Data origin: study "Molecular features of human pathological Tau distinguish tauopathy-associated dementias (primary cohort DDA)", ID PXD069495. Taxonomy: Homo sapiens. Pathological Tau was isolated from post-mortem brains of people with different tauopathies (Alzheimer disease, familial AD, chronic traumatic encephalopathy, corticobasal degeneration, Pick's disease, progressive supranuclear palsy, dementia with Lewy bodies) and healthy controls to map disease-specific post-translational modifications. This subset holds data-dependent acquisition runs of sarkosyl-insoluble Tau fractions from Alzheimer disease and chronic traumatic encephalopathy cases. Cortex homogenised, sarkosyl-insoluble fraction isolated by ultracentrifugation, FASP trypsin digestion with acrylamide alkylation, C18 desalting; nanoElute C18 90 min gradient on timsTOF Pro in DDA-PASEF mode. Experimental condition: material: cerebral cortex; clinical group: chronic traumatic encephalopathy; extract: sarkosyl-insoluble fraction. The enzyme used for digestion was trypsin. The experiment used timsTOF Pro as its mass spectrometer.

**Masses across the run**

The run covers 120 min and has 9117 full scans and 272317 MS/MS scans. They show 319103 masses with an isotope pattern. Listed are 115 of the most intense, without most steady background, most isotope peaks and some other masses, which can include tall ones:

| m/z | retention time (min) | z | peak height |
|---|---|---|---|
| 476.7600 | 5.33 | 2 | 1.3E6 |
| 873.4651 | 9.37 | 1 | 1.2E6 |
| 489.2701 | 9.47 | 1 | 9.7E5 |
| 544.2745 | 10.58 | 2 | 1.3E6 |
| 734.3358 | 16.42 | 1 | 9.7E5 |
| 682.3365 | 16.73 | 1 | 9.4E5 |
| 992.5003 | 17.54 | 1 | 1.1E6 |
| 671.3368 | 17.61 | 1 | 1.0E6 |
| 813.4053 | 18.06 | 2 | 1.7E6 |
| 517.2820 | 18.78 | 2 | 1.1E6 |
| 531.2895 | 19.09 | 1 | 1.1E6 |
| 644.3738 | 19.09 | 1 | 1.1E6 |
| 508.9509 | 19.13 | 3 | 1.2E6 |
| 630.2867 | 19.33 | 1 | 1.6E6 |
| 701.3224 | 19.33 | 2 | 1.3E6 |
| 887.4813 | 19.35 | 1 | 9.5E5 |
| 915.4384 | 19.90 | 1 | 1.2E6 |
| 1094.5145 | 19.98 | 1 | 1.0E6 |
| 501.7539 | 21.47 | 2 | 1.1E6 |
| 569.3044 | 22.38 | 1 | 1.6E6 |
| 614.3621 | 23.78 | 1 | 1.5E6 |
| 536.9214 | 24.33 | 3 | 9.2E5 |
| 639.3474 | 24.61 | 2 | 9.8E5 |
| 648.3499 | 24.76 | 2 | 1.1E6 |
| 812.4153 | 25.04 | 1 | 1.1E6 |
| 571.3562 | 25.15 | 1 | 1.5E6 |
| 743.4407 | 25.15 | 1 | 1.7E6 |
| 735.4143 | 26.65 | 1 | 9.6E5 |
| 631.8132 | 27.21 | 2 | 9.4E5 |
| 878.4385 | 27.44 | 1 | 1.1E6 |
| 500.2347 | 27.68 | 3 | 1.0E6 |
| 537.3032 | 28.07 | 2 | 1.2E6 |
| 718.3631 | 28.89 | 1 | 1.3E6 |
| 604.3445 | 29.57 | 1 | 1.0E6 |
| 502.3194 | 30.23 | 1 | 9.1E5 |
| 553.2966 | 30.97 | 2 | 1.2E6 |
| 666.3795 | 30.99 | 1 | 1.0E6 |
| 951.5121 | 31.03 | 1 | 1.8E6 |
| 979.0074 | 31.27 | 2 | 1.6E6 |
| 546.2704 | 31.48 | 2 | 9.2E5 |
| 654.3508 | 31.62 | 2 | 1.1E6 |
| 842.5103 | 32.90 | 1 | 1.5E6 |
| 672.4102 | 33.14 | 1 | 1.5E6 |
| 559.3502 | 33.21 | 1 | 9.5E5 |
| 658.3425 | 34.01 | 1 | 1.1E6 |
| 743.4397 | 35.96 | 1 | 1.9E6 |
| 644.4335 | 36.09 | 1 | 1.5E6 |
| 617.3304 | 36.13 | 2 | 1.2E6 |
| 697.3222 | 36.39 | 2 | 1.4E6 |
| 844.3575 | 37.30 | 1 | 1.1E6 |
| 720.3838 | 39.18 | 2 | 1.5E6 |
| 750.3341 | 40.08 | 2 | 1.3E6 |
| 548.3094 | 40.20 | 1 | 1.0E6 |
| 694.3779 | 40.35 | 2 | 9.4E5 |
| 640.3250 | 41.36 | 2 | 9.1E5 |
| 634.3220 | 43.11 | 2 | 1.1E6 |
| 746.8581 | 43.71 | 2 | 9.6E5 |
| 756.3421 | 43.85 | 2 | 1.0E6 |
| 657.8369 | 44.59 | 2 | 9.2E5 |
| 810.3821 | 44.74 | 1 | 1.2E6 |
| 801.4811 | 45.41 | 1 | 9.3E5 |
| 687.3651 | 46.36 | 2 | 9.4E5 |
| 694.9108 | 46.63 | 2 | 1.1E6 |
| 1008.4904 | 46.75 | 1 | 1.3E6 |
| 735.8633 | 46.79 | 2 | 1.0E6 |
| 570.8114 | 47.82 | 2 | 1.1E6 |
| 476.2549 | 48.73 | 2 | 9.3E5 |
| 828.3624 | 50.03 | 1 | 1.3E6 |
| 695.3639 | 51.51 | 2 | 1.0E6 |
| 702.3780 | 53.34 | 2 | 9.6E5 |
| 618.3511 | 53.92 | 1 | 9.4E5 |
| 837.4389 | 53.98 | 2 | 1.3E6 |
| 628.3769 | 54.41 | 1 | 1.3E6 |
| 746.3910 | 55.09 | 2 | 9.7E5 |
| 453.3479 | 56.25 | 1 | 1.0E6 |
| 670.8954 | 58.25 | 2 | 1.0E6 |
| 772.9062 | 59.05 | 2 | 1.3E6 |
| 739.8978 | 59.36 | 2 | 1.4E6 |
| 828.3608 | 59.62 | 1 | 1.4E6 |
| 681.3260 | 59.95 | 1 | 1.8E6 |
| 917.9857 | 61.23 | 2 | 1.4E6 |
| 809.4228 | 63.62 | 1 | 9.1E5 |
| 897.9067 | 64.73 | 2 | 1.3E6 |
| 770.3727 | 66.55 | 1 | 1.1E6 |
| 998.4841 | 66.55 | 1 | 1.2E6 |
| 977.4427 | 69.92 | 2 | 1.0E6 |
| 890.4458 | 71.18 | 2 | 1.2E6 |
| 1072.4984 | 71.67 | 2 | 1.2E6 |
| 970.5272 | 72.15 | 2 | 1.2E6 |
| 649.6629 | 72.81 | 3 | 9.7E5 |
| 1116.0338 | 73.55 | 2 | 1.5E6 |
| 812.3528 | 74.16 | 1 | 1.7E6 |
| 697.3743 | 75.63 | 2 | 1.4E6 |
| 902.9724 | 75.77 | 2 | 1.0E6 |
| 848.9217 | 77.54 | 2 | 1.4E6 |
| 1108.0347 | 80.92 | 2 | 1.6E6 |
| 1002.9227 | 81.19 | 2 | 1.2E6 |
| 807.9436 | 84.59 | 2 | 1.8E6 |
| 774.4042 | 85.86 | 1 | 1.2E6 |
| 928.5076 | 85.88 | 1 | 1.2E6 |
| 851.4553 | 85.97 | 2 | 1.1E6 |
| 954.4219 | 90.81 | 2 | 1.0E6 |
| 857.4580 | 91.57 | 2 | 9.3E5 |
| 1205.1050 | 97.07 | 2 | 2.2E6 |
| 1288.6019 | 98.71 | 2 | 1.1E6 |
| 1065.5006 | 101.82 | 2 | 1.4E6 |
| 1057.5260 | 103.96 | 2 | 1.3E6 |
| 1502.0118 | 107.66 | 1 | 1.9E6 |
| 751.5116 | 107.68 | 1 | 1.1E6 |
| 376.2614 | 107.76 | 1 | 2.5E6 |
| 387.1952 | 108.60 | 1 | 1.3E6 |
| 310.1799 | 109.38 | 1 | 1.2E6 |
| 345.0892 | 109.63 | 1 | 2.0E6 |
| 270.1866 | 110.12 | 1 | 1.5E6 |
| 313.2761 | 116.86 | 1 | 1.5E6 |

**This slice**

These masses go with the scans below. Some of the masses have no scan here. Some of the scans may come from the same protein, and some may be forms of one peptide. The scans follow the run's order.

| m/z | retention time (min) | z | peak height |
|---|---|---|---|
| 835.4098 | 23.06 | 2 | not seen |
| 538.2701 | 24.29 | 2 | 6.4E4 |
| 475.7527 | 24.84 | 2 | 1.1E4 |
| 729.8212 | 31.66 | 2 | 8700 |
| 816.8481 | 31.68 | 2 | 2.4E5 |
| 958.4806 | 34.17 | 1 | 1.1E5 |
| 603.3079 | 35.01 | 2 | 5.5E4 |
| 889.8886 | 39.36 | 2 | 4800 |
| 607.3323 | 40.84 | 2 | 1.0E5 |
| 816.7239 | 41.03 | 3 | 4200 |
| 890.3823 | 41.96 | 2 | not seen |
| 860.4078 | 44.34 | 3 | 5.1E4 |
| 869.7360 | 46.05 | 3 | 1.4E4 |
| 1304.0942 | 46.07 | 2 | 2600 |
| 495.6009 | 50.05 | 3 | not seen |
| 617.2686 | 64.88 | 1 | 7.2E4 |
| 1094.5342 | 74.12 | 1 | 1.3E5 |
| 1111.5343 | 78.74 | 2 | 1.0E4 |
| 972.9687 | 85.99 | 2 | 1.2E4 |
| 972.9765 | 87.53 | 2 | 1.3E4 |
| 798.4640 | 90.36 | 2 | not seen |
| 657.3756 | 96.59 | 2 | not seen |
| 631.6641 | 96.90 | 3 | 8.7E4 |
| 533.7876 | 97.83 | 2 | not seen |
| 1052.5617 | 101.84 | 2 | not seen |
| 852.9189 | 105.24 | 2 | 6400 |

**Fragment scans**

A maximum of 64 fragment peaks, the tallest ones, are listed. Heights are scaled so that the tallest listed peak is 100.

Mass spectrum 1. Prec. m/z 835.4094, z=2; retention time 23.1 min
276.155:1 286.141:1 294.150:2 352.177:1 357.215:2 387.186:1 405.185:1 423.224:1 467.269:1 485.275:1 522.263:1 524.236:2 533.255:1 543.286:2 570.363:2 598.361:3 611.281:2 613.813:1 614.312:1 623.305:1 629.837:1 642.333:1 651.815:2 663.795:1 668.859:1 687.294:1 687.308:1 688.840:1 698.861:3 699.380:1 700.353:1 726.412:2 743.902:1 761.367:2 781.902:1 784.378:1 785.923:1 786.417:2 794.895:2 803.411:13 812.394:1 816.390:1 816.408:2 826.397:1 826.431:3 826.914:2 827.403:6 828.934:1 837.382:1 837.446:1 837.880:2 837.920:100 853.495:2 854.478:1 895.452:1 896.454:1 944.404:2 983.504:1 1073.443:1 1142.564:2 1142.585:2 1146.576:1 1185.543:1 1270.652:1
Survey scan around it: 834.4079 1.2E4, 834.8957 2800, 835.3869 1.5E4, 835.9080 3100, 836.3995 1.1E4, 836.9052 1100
Identified fragments: y2 +M[Oxidation]K at 294.150; y4 +TE at 524.236; y5 +Y at 687.308; y7 +QE at 944.404; y9 +LQ at 1185.543; b3 +KVE at 357.215; b4 +Q at 485.275; b5 +L at 598.361; b6 +Q at 726.412; b7 +Q at 854.478; b8 +E at 983.504; b9 +Y at 1146.576; b11++ +TE at 688.840; y3-H2O at 405.185; y5-CH4SO at 623.305; b4-H2O at 467.269; b7-NH3 at 837.446; a5 at 570.363; prec-CH4SO++ at 803.411; prec-H2O++ at 826.397
What it could be:
1. KVEQLQQEYTEM[Oxidation]K (prob. 90%)

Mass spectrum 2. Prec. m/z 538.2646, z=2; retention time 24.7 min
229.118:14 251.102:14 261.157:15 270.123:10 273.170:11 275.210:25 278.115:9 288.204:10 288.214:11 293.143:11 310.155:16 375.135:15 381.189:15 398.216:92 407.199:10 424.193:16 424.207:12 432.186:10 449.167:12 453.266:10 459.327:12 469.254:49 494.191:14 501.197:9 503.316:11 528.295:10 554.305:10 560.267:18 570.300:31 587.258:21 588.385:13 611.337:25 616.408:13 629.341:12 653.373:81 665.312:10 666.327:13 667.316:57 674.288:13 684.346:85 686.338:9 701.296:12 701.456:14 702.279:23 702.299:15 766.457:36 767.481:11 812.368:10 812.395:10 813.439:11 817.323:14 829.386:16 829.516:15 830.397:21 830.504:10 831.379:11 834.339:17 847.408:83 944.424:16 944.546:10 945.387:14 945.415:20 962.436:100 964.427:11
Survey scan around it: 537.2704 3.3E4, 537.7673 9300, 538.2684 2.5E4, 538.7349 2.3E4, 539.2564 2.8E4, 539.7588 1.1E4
Identified fragments: y2 +NK at 261.157; y3 +H at 398.216; y4 +A at 469.254; y5 +T at 570.300; y6 +N at 684.346; y7 +Y at 847.408; y7++ at 424.207; y8 +D at 962.436; b2 +LD at 229.118; y3-NH3 at 381.189; y6-H2O at 666.327; y6-NH3 at 667.316; y8-H2O at 944.424; y8-NH3 at 945.415; internal YN at 278.115; internal TAH at 310.155; internal NTAH at 424.193; internal DYNT at 494.191
What it could be:
1. LDYNTAHNK (prob. 99%)

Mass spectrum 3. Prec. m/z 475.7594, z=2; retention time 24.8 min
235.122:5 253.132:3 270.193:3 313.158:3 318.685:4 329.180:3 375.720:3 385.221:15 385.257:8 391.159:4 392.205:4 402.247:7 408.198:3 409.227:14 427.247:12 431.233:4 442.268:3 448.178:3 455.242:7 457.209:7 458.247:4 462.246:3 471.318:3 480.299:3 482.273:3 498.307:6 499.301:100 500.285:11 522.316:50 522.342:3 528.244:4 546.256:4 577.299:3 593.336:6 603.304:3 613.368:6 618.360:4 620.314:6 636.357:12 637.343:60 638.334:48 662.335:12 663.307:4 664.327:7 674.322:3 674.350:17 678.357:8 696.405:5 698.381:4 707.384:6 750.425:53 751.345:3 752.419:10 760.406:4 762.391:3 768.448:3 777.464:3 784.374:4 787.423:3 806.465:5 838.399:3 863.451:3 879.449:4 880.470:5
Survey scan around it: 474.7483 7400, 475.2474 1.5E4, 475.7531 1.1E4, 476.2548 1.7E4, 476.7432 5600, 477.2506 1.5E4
Identified fragments: y2 +PH at 253.132; y3 +R at 409.227; y4 +L at 522.316; y5 +D at 637.343; y6 +L at 750.425; y6++ at 375.720; b6 at 698.381; y3-NH3 at 392.205; y5-NH3 at 620.314; y7-H2O++ at 431.233; internal DLR at 385.221; internal DLRP at 482.273; internal LDLR at 498.307
What it could be:
1. AELDLRPH (prob. 99%)

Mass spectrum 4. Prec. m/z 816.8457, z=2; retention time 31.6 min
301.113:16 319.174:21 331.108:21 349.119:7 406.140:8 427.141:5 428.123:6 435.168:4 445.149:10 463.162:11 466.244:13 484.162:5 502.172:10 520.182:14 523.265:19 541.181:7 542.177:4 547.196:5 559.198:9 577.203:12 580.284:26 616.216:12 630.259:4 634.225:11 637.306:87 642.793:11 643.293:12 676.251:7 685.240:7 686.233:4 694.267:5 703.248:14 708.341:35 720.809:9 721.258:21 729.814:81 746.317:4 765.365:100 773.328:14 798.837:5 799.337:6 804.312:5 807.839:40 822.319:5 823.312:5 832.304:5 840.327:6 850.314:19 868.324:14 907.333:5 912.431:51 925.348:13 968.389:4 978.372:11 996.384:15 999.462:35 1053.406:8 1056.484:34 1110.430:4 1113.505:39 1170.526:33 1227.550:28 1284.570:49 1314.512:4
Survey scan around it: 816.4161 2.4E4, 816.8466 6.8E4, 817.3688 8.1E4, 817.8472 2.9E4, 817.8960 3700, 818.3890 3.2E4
Identified fragments: y3 +GSR at 319.174; y4 +F at 466.244; y5 +G at 523.265; y6 +G at 580.284; y7 +G at 637.306; y8 +A at 708.341; y9 +G at 765.365; y10 +F at 912.431; y11 +S at 999.462; y12 +G at 1056.484; y13 +G at 1113.505; y14 +G at 1170.526; y15 +G at 1227.550; y16 +G at 1284.570; y16++ at 642.793; y17++ +C[Propionamide] at 729.814; y18++ +S at 773.328; b3 +SSC[Propionamide] at 349.119; b4 +G at 406.140; b5 +G at 463.162; b6 +G at 520.182; b7 +G at 577.203; b8 +G at 634.225; b9 +S at 721.258; b10 +F at 868.324; b11 +G at 925.348; b12 +A at 996.384; b13 +G at 1053.406; b14 +G at 1110.430; b16 +GF at 1314.512; y17-H2O++ at 720.809; b3-H2O at 331.108; b5-H2O at 445.149; b6-H2O at 502.172; b7-H2O at 559.198; b8-H2O at 616.216; b9-H2O at 703.248; b10-H2O at 850.314; b11-H2O at 907.333; b12-H2O at 978.372; a5 at 435.168; a10 at 840.327; a12 at 968.389; prec-H2O++ at 807.839; y16++ 13C at 643.293
What it could be:
1. SSC[Propionamide]GGGGGSFGAGGGFGSR (prob. 99%)

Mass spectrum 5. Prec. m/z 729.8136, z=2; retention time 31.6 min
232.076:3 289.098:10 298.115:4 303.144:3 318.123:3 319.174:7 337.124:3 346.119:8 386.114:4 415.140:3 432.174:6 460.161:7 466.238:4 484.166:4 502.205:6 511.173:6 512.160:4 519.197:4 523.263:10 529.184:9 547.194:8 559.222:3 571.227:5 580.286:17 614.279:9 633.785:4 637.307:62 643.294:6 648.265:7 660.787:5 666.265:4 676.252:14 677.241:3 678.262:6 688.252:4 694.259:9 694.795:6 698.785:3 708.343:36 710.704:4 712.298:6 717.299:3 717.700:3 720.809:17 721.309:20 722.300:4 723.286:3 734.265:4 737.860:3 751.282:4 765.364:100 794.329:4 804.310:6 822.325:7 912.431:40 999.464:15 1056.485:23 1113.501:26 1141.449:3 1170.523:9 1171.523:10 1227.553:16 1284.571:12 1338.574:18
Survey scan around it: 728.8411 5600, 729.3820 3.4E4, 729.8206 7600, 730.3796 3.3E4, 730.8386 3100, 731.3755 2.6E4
Relative to scan 4, the neutral mass is about 174.06 Da lighter. The two peak together, so the shorter may have broken off the longer in the ion source. The peaks in common include scan 4's y9, y10, y11, y12, y13, y14, y15 and y16. Shifted by that mass: scan 4's b4 to 232.076 (b2 here), b5 to 289.098 (b3 here), b6 to 346.119 (b4 here), b8 to 460.161 (b6 here), b9 to 547.194 (b7 here).
Identified fragments: y3 +GSR at 319.174; y4 +F at 466.238; y5 +G at 523.263; y6 +G at 580.286; y7 +G at 637.307; y8 +A at 708.343; y9 +G at 765.364; y10 +F at 912.431; y11 +S at 999.464; y12 +G at 1056.485; y13 +G at 1113.501; y14 +G at 1170.523; y15 +G at 1227.553; y15++ at 614.279; y16 +G at 1284.571; b2 +C[Propionamide]G at 232.076; b3 +G at 289.098; b4 +G at 346.119; b6 +GG at 460.161; b7 +S at 547.194; b8 +F at 694.259; b9 +G at 751.282; b10 +A at 822.325; y16-H2O++ at 633.785; b7-H2O at 529.184; b8-H2O at 676.252; b10-H2O at 804.310; a4 at 318.123; a7 at 519.197; a8 at 666.265; a9 at 723.286; a10 at 794.329; prec-H2O++ at 720.809; prec-H2O++ 13C at 721.309; y14 13C at 1171.523
What it could be:
1. C[Propionamide]GGGGGSFGAGGGFGSR (prob. 99%)

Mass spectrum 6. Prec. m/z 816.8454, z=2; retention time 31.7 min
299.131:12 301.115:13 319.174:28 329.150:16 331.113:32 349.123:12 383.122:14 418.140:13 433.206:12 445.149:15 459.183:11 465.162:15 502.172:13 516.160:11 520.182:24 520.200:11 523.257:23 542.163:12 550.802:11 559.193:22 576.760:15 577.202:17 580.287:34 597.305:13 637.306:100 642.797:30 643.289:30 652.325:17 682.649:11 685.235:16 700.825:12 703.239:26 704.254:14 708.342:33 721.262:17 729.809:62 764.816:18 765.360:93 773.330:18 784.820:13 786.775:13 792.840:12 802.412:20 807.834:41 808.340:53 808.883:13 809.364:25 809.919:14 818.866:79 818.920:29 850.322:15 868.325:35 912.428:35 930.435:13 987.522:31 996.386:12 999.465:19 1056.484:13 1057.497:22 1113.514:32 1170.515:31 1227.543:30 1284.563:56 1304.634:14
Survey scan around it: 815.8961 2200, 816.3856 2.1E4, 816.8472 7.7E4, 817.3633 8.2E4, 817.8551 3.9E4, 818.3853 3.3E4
The same precursor as scan 4 and at about the same time. Shared peaks include scan 4's y12, y13, y14, y15, y16, y16++, y17++ and y18++.
Identified fragments: y3 +GSR at 319.174; y5 +GF at 523.257; y6 +G at 580.287; y7 +G at 637.306; y8 +A at 708.342; y9 +G at 765.360; y10 +F at 912.428; y11 +S at 999.465; y12 +G at 1056.484; y13 +G at 1113.514; y14 +G at 1170.515; y15 +G at 1227.543; y16 +G at 1284.563; y16++ at 642.797; y17++ +C[Propionamide] at 729.809; y18++ +S at 773.330; b3 +SSC[Propionamide] at 349.123; b6 +GGG at 520.182; b7 +G at 577.202; b9 +GS at 721.262; b10 +F at 868.325; b12 +GA at 996.386; y14-H2O++ at 576.760; y18-NH3++ at 764.816; b3-H2O at 331.113; b5-H2O at 445.149; b6-H2O at 502.172; b7-H2O at 559.193; b9-H2O at 703.239; b10-H2O at 850.322; prec-H2O++ at 807.834; prec-NH3++ at 808.340
What it could be:
1. SSC[Propionamide]GGGGGSFGAGGGFGSR (prob. 99%)

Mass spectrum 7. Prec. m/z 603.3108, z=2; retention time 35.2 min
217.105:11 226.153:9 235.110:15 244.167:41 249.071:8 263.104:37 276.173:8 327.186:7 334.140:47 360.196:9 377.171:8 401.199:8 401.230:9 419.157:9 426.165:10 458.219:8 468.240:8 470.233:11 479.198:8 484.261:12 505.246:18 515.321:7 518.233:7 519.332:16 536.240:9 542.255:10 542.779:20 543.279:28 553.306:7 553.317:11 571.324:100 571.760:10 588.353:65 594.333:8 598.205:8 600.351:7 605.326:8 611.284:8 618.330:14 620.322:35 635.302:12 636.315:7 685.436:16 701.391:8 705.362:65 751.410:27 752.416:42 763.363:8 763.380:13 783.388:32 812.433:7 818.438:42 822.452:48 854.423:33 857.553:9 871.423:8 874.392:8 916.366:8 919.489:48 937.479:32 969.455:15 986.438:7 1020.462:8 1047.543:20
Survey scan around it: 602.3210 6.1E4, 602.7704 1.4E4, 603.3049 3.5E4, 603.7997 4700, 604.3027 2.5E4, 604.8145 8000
Identified fragments: y2 +PK at 244.167; y4 +C[Propionamide]S at 505.246; y5 +I at 618.330; y6 +S at 705.362; y7 +L at 818.438; y8 +T at 919.489; y10 +GA at 1047.543; b8 at 701.391
What it could be:
1. SAGATLSIC[Propionamide]SPK (prob. 99%)

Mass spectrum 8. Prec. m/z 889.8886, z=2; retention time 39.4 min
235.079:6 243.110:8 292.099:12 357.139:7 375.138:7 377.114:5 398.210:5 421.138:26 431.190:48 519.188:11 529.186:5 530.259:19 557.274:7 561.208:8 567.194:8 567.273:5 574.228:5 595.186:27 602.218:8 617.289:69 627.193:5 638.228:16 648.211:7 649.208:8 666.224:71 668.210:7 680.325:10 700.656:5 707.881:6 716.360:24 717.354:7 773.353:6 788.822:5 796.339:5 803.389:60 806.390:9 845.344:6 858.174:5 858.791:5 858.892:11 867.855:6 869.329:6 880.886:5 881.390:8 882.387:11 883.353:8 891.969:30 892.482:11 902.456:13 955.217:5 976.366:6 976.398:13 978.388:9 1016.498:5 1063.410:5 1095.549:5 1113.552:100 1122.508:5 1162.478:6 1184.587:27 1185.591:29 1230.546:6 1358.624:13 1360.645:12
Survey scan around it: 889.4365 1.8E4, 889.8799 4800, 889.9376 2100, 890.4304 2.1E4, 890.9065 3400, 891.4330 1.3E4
Identified fragments: y2 +SH at 243.110; y4 +ST at 431.190; y5 +V at 530.259; y6 +S at 617.289; y7 +V at 716.360; y8 +S at 803.389; y9 +V at 902.456; y10 +N at 1016.498; y11 +P at 1113.552; y11++ at 557.274; y12 +A at 1184.587; y13 +C[Propionamide] at 1358.624; b2 +M[Oxidation]S at 235.079; b3 +G at 292.099; b4 +E at 421.138; b5 +C[Propionamide] at 595.186; b6 +A at 666.224; b9 +PNV at 976.398; b10 +S at 1063.410; b11 +V at 1162.478; y11-H2O at 1095.549; b4-CH4SO at 357.139; b6-H2O at 648.211; a5 at 567.194; a6 at 638.228; prec-H2O++ at 880.886; prec-NH3++ at 881.390; y12 13C at 1185.591
What it could be:
1. M[Oxidation]SGEC[Propionamide]APNVSVSVSTSH (prob. 99%)

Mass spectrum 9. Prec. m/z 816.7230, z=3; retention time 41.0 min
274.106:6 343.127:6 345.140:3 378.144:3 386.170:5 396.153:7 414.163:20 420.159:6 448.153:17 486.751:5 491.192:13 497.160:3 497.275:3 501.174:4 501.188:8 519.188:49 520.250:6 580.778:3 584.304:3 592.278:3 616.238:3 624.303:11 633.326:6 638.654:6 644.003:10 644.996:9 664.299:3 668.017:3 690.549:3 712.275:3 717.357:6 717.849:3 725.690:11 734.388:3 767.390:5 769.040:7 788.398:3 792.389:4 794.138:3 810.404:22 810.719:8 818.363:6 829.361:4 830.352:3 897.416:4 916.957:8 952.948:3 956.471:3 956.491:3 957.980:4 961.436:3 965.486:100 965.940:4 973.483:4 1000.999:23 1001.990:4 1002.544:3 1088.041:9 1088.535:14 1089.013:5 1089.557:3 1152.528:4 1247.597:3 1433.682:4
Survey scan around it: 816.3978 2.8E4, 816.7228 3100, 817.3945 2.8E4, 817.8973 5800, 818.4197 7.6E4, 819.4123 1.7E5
Identified fragments: y6 at 520.250; y7 +I at 633.326; y8 +T at 734.388; y10++ +HT at 486.751; y12++ +TS at 580.778; y13 +S at 1247.597; y13++ at 624.303; y15 +SV at 1433.682; y15++ at 717.357; y17++ +SV at 810.404; y19++ +NV at 916.957; y20++ +P at 965.486; y21++ +A at 1000.999; y22++ +C[Propionamide] at 1088.041; y22+++ at 725.690; y23++ +E at 1152.528; b3 +SGE at 274.106; b4 +C[Propionamide] at 448.153; b5 +A at 519.188; b6 +P at 616.238; b8 +NV at 829.361; y20-H2O++ at 956.471; b5-H2O at 501.174; b7-H2O at 712.275; a5 at 491.192; prec-H2O+++ at 810.719; internal PNVSV at 497.275; internal PNVSVS at 584.304; y22++ 13C at 1088.535
What it could be:
1. SGEC[Propionamide]APNVSVSVSTSHTTISGGGSR (prob. 99%)

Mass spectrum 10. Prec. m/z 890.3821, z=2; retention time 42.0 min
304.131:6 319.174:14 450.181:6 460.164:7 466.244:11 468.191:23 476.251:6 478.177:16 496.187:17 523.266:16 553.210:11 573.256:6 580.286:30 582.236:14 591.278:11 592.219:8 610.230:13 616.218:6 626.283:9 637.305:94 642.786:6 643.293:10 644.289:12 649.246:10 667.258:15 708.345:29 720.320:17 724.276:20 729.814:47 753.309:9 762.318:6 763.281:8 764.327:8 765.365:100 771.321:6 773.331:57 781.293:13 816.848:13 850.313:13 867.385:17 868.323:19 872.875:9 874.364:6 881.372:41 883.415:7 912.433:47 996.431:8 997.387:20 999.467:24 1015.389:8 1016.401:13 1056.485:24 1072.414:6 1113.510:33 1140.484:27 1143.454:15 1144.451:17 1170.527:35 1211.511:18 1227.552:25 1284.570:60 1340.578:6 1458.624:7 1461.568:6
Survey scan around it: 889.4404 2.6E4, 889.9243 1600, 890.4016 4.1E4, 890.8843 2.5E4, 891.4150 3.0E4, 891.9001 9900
Against scan 4, the neutral mass is about 147.07 Da heavier. Shared peaks include scan 4's y12, y13, y14, y15, y16, y16++, y17++ and y18++. Shifted by that mass: that scan's b3 to 496.187 (b4 here), b4 to 553.210 (b5 here), b5 to 610.230 (b6 here), b6 to 667.258 (b7 here), b7 to 724.276 (b8 here).
Identified fragments: y3 +GSR at 319.174; y4 +F at 466.244; y5 +G at 523.266; y6 +G at 580.286; y7 +G at 637.305; y8 +A at 708.345; y9 +G at 765.365; y10 +F at 912.433; y11 +S at 999.467; y12 +G at 1056.485; y13 +G at 1113.510; y14 +G at 1170.527; y15 +G at 1227.552; y16 +G at 1284.570; y16++ at 642.786; y17 +C[Propionamide] at 1458.624; y17++ at 729.814; y18++ +S at 773.331; y19++ +S at 816.848; b4 at 496.187; b5 +G at 553.210; b6 +G at 610.230; b7 +G at 667.258; b8 +G at 724.276; b9 +G at 781.293; b10 +S at 868.323; b11 +F at 1015.389; b12 +G at 1072.414; b13 +A at 1143.454; b17 at 1461.568; y18-H2O++ at 764.327; b3-H2O at 304.131; b4-H2O at 478.177; b6-H2O at 592.219; b7-H2O at 649.246; b9-H2O at 763.281; b10-H2O at 850.313; b11-H2O at 997.387; a4 at 468.191; a6 at 582.236; prec-H2O++ at 881.372; y16++ 13C at 643.293; b13 13C at 1144.451
What it could be:
1. FSSC[Propionamide]GGGGGSFGAGGGFGSR (prob. 99%)

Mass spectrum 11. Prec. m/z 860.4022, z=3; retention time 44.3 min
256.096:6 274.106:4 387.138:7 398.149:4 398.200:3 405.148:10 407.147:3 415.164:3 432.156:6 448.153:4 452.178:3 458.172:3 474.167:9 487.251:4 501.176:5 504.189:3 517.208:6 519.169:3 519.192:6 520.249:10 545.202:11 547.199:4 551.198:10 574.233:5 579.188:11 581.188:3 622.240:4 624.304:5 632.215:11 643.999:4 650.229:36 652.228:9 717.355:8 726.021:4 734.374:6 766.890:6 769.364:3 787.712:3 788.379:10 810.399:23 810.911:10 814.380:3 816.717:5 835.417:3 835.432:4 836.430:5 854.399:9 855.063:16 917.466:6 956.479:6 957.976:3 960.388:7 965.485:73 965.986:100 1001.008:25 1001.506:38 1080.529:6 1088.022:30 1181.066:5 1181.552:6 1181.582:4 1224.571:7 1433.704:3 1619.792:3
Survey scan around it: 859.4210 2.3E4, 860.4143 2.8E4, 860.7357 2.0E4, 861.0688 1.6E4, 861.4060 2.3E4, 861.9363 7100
Against scan 9, this peptide measures about 131.04 Da heavier. Shared peaks include scan 9's y8, y13++, y15, y15++, y17++, y20++, y21++ and y22++. Shifted by that mass: that scan's b3 to 405.148 (b4 here), b4 to 579.188 (b5 here), b5 to 650.229 (b6 here), b8 to 960.388 (b9 here).
Identified fragments: y6 at 520.249; y8 +TI at 734.374; y9 +T at 835.432; y13++ at 624.304; y15 +SV at 1433.704; y15++ at 717.355; y16++ +V at 766.890; y17 +S at 1619.792; y17++ at 810.399; y20++ +PNV at 965.485; y21++ +A at 1001.008; y22++ +C[Propionamide] at 1088.022; y24++ +GE at 1181.066; y24+++ at 787.712; y25++ +S at 1224.571; y25+++ at 816.717; b4 at 405.148; b5 +C[Propionamide] at 579.188; b6 +A at 650.229; b9 +PNV at 960.388; y20-H2O++ at 956.479; b4-H2O at 387.138; b6-H2O at 632.215; a5 at 551.198; prec-H2O+++ at 854.399; internal SGE at 274.106; internal GEC[Propionamide]A at 432.156; internal SGEC[Propionamide] at 448.153; y9 13C at 836.430; y20++ 13C at 965.986; y21++ 13C at 1001.506
What it could be:
1. MSGEC[Propionamide]APNVSVSVSTSHTTISGGGSR (prob. 90%)

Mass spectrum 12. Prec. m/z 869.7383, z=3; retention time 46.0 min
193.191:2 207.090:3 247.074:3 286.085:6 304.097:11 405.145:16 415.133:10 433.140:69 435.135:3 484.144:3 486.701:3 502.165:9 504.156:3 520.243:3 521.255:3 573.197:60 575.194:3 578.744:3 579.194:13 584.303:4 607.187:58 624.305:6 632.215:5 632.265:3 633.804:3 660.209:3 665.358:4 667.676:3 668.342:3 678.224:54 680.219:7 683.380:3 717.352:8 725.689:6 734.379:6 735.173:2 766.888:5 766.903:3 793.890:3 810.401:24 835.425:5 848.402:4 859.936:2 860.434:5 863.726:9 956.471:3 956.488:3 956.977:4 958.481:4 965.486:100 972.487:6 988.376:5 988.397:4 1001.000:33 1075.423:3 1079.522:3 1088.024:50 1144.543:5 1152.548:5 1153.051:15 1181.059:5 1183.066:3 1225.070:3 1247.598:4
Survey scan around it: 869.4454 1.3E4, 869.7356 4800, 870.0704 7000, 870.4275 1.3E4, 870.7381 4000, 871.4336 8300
Against scan 11, this peptide measures about 28.01 Da heavier. Shared peaks include that scan's y13++, y15++, y16++, y17++, y20++, y21++, y22++ and y24++. Moved by the same mass: scan 11's b5 to 607.187, b6 to 678.224, b9 to 988.376.
Identified fragments: y6 at 520.243; y8 +TI at 734.379; y9 +T at 835.425; y10 +H at 972.487; y13 +STS at 1247.598; y13++ at 624.305; y15++ +SV at 717.352; y16++ +V at 766.888; y17++ +S at 810.401; y18++ +V at 859.936; y20++ +PN at 965.486; y21++ +A at 1001.000; y22++ +C[Propionamide] at 1088.024; y23++ +E at 1152.548; y24++ +G at 1181.059; b2 +[Formyl]-MS at 247.074; b3 +G at 304.097; b4 +E at 433.140; b5 +C[Propionamide] at 607.187; b6 +A at 678.224; b9 +PNV at 988.376; b10 +S at 1075.423; y11-H2O++ at 521.255; y20-H2O++ at 956.488; y20-NH3++ at 956.977; y22-NH3++ at 1079.522; b3-H2O at 286.085; b4-H2O at 415.133; b6-H2O at 660.209; a4 at 405.145; a5 at 579.194; prec-H2O+++ at 863.726; internal PNVSVS at 584.303
What it could be:
1. [Formyl]-MSGEC[Propionamide]APNVSVSVSTSHTTISGGGSR (prob. 85%)

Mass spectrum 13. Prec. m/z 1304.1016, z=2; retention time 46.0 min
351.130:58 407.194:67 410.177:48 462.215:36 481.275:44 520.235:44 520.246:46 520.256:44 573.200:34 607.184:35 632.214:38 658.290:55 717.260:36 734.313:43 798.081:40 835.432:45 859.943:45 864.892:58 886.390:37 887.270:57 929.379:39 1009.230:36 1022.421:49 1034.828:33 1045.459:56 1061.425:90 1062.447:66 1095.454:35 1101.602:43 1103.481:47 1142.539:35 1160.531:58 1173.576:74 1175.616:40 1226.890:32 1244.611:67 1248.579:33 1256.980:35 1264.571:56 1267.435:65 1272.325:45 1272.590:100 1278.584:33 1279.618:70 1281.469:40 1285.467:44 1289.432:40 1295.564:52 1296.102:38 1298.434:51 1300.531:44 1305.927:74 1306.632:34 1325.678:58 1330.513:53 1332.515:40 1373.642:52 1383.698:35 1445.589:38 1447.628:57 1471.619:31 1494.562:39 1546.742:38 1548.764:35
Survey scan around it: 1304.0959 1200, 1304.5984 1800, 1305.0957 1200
Identified fragments: y6 at 520.246; y9 +TTI at 835.432; y18++ at 859.943; b5 at 607.184; b14 at 1447.628
What it could be:
1. MS[Formyl]GEC[Propionamide]APNVSVSVSTSHTTISGGGSR (prob. 15%)
2. [Formyl]-MSGEC[Propionamide]APNVSVSVSTSHTTISGGGSR (prob. 10%)
The doubt is over which residue is modified.

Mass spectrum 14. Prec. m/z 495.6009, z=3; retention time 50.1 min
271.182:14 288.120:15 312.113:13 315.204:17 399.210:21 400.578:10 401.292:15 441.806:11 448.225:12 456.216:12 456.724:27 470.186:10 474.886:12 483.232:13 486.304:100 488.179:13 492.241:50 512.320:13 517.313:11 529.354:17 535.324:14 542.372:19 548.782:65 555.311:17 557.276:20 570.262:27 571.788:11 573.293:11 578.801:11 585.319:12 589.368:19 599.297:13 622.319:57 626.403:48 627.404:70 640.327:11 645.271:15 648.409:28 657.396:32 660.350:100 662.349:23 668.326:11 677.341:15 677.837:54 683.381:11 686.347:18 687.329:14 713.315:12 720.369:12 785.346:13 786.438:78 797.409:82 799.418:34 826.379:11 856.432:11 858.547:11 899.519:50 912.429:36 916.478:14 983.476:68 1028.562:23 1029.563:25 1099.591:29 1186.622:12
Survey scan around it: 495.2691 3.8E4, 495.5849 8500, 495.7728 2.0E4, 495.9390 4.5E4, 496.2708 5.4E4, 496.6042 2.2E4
Identified fragments: y4 at 486.304; y5 +C[Propionamide] at 660.350; y6 +H at 797.409; y6++ at 399.210; y7 +D at 912.429; y7++ at 456.724; y8 +A at 983.476; y8++ at 492.241; y9++ +I at 548.782; y10++ +F at 622.319; y11++ +Q at 686.347; b10++ at 599.297; y8-H2O++ at 483.232; y11-H2O++ at 677.341; y11-NH3++ at 677.837; internal HC[Propionamide] at 312.113
What it could be:
1. LQFIADHC[Propionamide]PTLR (prob. 90%)
Likely also present: WLSAEIEDVKPAK (3+), giving y3 at 315.204; y6 at 657.396; y7 at 786.438; y8 at 899.519; y9 at 1028.562

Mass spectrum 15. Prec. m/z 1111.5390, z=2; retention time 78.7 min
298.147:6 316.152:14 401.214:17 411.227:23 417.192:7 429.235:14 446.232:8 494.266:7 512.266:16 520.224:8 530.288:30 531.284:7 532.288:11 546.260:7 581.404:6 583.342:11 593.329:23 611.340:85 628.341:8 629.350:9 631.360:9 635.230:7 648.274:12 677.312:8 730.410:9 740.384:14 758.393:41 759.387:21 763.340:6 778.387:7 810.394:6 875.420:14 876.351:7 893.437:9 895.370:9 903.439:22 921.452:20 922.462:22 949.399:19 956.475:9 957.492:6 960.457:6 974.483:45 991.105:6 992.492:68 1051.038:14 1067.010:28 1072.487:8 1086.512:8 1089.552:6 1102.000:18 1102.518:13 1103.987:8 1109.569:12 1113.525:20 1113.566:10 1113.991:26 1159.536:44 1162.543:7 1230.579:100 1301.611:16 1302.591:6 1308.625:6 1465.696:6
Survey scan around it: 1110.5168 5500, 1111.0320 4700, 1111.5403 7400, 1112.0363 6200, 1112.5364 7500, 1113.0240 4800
Identified fragments: -
What it could be: no reliable match

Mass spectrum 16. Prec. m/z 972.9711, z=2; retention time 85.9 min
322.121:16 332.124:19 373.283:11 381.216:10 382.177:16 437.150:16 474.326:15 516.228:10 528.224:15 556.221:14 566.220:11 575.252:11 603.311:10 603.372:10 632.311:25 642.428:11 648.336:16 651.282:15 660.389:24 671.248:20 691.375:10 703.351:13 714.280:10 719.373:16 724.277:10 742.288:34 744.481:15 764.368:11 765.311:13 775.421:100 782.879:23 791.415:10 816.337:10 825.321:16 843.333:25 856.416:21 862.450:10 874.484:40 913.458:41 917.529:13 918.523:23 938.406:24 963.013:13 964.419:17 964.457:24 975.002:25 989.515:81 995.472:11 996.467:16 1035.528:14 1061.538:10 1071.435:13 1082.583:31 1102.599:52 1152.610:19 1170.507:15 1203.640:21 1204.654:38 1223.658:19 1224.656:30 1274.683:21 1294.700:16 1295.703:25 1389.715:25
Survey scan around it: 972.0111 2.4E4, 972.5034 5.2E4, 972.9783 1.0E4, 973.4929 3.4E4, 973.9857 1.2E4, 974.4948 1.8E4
Identified fragments: y3 +LIK at 373.283; y4 +T at 474.326; y5 +E at 603.372; y6 +G at 660.389; y7 +D at 775.421; y8 +V at 874.484; y9 +D at 989.515; y10 +L at 1102.599; y11 +T at 1203.640; y12 +A at 1274.683; y13 +D at 1389.715; b3 +SFF at 382.177; b4 +C[Propionamide] at 556.221; b5 +D at 671.248; b6 +A at 742.288; b7 +T at 843.333; b9 +LD at 1071.435; b10 +V at 1170.507; b6-H2O at 724.277; b7-H2O at 825.321; b8-H2O at 938.406; a4 at 528.224; prec-NH3++ at 964.457; internal FC[Propionamide] at 322.121; internal FC[Propionamide]D at 437.150
What it could be:
1. SFFC[Propionamide]DATLDVDGETLIK (prob. 99%)

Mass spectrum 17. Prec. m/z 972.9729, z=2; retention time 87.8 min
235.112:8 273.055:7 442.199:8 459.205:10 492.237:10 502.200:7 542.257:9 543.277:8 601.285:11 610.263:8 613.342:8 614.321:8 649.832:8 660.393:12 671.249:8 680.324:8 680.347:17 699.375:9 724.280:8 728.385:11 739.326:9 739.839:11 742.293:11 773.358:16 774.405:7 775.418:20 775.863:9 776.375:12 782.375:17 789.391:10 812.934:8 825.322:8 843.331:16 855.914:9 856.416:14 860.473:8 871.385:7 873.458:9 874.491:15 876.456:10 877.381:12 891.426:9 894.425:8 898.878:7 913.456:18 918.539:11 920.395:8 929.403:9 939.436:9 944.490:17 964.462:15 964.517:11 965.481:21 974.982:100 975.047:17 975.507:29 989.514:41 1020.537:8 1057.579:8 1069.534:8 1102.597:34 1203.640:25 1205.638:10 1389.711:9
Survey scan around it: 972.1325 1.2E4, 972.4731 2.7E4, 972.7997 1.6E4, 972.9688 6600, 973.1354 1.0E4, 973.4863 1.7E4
Same precursor as scan 16, but 2 min later. Recurring here: that scan's b7, y6, y7, y8, y9, y10, y11 and y13.
Identified fragments: y6 at 660.393; y7 +D at 775.418; y8 +V at 874.491; y9 +D at 989.514; y10 +L at 1102.597; y11 +T at 1203.640; y13 +DA at 1389.711; y14++ +C[Propionamide] at 782.375; y15++ +F at 855.914; b5 at 671.249; b6 +A at 742.293; b7 +T at 843.331; b6-H2O at 724.280; b7-H2O at 825.322; prec-NH3++ at 964.462; y15++ 13C at 856.416
What it could be:
1. SFFC[Propionamide]DATLDVDGETLIK (prob. 99%)

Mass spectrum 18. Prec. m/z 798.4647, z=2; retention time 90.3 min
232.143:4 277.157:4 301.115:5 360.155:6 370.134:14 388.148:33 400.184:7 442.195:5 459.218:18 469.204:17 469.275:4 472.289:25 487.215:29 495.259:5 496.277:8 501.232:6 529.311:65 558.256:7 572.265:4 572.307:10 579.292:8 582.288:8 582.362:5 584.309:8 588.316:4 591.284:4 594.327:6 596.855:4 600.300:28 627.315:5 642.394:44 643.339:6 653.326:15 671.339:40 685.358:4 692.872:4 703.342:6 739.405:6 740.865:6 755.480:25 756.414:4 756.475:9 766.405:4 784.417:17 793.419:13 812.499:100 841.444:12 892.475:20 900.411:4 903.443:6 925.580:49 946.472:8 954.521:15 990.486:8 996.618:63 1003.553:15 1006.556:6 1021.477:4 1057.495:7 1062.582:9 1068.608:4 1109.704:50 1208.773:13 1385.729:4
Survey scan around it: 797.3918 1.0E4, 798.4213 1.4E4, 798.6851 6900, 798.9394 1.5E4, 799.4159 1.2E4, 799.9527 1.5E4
Identified fragments: y4 at 472.289; y5 +G at 529.311; y6 +L at 642.394; y7 +L at 755.480; y8 +G at 812.499; y9 +L at 925.580; y10 +A at 996.618; y11 +L at 1109.704; y12 +V at 1208.773; b5 at 388.148; b6 +V at 487.215; b7 +L at 600.300; b8 +A at 671.339; b9 +L at 784.417; b10 +G at 841.444; b11 +L at 954.521; b5-H2O at 370.134; b6-H2O at 469.204; b7-H2O at 582.288; b8-H2O at 653.326; b9-H2O at 766.405; a5 at 360.155; a6 at 459.218; a7 at 572.307; a8 at 643.339; internal DGGA at 301.115
What it could be:
1. SDGGAVLALGLLGPVTR (prob. 99%)

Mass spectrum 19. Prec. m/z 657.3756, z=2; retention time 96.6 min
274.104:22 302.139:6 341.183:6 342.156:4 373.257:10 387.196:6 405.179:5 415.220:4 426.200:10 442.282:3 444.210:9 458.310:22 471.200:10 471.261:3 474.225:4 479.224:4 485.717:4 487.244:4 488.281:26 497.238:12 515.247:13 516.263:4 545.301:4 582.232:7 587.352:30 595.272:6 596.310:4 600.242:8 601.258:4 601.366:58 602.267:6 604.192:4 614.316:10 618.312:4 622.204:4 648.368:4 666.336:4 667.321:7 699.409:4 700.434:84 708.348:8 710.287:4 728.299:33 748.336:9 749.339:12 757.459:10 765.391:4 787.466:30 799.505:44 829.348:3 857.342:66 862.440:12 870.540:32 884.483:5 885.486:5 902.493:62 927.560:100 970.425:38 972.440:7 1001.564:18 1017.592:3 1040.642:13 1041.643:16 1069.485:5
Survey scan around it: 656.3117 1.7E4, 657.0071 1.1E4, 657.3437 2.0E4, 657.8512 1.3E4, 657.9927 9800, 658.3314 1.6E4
Identified fragments: y4 at 458.310; y5 +E at 587.352; y6 +I at 700.434; y7 +V at 799.505; y8 +A at 870.540; y9 +G at 927.560; y10 +L at 1040.642; b3 +SGE at 274.104; b5 +LG at 444.210; b6 +A at 515.247; b7 +V at 614.316; b5-H2O at 426.200; b6-H2O at 497.238; b7-H2O at 596.310; prec-H2O++ at 648.368; y10 13C at 1041.643
What it could be:
1. SGELGAVIEGLLR (prob. 99%)

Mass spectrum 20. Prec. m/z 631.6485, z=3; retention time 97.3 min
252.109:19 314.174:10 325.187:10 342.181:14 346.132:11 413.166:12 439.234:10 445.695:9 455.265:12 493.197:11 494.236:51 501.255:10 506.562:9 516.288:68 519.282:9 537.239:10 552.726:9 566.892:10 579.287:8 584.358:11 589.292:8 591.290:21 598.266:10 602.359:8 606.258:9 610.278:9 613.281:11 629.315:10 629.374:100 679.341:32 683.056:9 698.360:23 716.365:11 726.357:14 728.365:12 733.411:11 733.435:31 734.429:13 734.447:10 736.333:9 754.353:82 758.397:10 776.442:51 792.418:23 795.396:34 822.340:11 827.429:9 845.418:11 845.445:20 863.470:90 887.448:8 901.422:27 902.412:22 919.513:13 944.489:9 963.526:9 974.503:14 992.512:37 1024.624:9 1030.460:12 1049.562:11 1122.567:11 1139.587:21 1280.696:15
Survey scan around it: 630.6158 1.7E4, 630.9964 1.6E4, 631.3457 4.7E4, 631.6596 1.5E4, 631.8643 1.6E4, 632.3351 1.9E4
Identified fragments: y4 at 516.288; y5 +I at 629.374; y6 +F at 776.442; y7 +S at 863.470; y8 +E at 992.512; y9 +F at 1139.587; b2 +HN at 252.109; b4 +LE at 494.236; b5 +P at 591.290; b6 +Y at 754.353; b7 +F at 901.422; b8 +E at 1030.460; y8-H2O at 974.503; y9-NH3 at 1122.567; a6 at 726.357; internal INNL at 455.265; internal EPYF at 537.239
What it could be:
1. HNLEPYFESFINNLR (prob. 99%)

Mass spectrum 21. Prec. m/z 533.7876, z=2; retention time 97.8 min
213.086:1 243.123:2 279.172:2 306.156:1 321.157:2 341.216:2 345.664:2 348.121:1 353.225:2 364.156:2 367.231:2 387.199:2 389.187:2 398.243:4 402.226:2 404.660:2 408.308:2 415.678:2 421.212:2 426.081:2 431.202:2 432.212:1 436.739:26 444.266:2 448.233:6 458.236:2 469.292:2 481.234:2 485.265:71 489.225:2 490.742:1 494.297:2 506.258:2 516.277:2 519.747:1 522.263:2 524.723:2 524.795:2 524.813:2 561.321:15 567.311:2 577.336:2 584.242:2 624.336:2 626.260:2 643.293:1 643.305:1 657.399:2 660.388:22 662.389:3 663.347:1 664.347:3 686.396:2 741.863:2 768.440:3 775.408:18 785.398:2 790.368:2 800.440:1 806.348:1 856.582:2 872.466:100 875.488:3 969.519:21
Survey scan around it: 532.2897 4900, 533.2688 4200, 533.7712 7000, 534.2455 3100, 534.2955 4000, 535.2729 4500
Identified fragments: y3 +C[Propionamide]VR at 448.233; y4 +I at 561.321; y5 +V at 660.388; y6 +D at 775.408; y7 +P at 872.466; y7++ at 436.739; y8 +P at 969.519; y8++ at 485.265; b5 at 506.258; y3-NH3 at 431.202; b4-H2O at 389.187; internal PD at 213.086
What it could be:
1. PPPDVIC[Propionamide]VR (prob. 99%)

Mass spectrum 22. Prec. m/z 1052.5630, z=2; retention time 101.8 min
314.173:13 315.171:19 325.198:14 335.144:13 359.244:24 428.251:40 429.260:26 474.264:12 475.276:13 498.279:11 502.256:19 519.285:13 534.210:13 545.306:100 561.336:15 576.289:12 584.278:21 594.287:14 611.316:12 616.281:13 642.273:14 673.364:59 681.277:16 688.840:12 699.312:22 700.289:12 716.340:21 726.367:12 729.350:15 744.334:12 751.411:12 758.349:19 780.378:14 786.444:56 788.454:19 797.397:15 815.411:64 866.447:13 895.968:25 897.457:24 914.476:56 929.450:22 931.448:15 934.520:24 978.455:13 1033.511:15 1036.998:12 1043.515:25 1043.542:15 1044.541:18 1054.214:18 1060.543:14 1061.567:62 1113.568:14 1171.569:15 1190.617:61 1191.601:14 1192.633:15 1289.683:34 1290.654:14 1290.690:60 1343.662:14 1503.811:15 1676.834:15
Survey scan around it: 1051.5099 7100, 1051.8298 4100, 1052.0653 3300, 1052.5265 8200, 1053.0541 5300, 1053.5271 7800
Identified fragments: y3 +LAR at 359.244; y4 +D at 474.264; y5 +A at 545.306; y6 +Q at 673.364; y7 +L at 786.444; y9 +QF at 1061.567; y10 +E at 1190.617; y11 +V at 1289.683; y14 +C[Propionamide]NV at 1676.834; b3 +NTV at 315.171; b4 +L at 428.251; b6 +C[Propionamide]N at 716.340; b7 +V at 815.411; b8 +V at 914.476; b9 +E at 1043.515; b10 +Q at 1171.569; y9-NH3 at 1044.541; b5-H2O at 584.278; b6-NH3 at 699.312; b7-H2O at 797.397; b8-NH3 at 897.457; prec-H2O++ at 1043.542
What it could be:
1. NTVLC[Propionamide]NVVEQFLQADLAR (prob. 90%)

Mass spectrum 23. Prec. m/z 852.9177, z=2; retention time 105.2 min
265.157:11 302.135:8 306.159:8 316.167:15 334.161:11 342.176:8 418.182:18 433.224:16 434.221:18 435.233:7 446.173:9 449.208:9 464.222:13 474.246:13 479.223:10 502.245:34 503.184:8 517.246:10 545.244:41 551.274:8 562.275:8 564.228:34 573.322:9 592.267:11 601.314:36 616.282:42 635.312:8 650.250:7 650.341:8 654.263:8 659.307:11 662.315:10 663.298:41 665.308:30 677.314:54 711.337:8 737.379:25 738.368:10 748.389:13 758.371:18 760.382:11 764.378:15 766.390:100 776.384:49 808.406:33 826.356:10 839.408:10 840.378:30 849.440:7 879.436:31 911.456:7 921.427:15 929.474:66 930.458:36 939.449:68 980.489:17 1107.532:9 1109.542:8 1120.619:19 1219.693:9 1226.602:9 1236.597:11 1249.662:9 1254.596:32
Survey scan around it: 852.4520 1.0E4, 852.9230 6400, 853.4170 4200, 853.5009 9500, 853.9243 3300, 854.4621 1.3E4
Identified fragments: y2 +VF at 265.157; y6 at 766.390; y7 +Y at 929.474; b5 at 592.267; b6 +A at 663.298; b7 +L at 776.384; b8 +Y at 939.449; b10 +PA at 1107.532; b11 +F at 1254.596; y3-H2O at 433.224; b7-H2O at 758.371; b8-H2O at 921.427; b11-H2O at 1236.597; a7 at 748.389; a8 at 911.456; internal TEA at 302.135; internal PAF at 316.167; internal PAFW at 502.245; internal PAFWV at 601.314
What it could be:
1. VDFTEALYPAFWVF (prob. 99%)

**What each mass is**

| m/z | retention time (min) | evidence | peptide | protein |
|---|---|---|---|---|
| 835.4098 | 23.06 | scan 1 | KVEQLQQEYTEM[Oxidation]K | TRIM25 |
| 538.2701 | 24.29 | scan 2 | LDYNTAHNK | TRIM25 |
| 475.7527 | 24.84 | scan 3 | AELDLRPH | ICAM5 |
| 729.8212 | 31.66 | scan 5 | C[Propionamide]GGGGGSFGAGGGFGSR | KRT1 (or a close relative), a contaminant |
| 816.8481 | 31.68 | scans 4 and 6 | SSC[Propionamide]GGGGGSFGAGGGFGSR | KRT1 (or a close relative), a contaminant |
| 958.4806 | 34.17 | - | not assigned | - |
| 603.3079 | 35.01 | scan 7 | SAGATLSIC[Propionamide]SPK | TRIM25 |
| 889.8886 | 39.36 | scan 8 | M[Oxidation]SGEC[Propionamide]APNVSVSVSTSH | KRT1 (or a close relative), a contaminant |
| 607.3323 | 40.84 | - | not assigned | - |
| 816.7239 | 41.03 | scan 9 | SGEC[Propionamide]APNVSVSVSTSHTTISGGGSR | KRT1 (or a close relative), a contaminant |
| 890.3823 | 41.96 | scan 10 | FSSC[Propionamide]GGGGGSFGAGGGFGSR | KRT1 (or a close relative), a contaminant |
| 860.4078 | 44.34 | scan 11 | MSGEC[Propionamide]APNVSVSVSTSHTTISGGGSR | KRT1 (or a close relative), a contaminant |
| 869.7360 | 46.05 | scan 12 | [Formyl]-MSGEC[Propionamide]APNVSVSVSTSHTTISGGGSR | KRT1 (or a close relative), a contaminant |
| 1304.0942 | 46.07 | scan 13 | MS[Formyl]GEC[Propionamide]APNVSVSVSTSHTTISGGGSR (only a guess) | KRT1 (or a close relative), a contaminant, if the peptide is right |
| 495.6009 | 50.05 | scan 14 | LQFIADHC[Propionamide]PTLR | GPS1 |
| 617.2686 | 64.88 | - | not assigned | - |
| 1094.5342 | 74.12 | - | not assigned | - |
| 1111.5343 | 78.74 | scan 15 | not assigned | - |
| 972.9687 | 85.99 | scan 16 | SFFC[Propionamide]DATLDVDGETLIK | ICAM5 |
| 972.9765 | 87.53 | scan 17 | SFFC[Propionamide]DATLDVDGETLIK | ICAM5 |
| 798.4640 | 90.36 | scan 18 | SDGGAVLALGLLGPVTR | ICAM5 |
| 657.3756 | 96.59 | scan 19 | SGELGAVIEGLLR | ICAM5 |
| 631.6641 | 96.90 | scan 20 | HNLEPYFESFINNLR | KRT1 (or a close relative), a contaminant |
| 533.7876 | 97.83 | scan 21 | PPPDVIC[Propionamide]VR | ICAM5 |
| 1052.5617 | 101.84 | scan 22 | NTVLC[Propionamide]NVVEQFLQADLAR | TRIM25 |
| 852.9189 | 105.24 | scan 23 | VDFTEALYPAFWVF | TRIM25 |

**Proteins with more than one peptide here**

- Scans 1, 2, 7, 22 and 23: 5 peptides of E3 ubiquitin/ISG15 ligase TRIM25 (TRIM25, Q14258). These scans cover residues 66-83, 237-249, 461-469 and 605-630 of its 630 residues.
- Scans 3, 16, 17, 18, 19 and 21: 5 peptides of Intercellular adhesion molecule 5 (ICAM5, Q9UMF0). These scans cover residues 200-207, 380-396, 446-462 and 520-541 of its 924 residues.
- Scans 4, 5, 6, 8, 9, 10, 11, 12 and 20: 7 peptides of Keratin, type II cytoskeletal 1 (KRT1, P04264), a common contaminant. These scans cover residues 46-65, 225-239 and 493-518 of its 644 residues. Scan 13 may belong here too.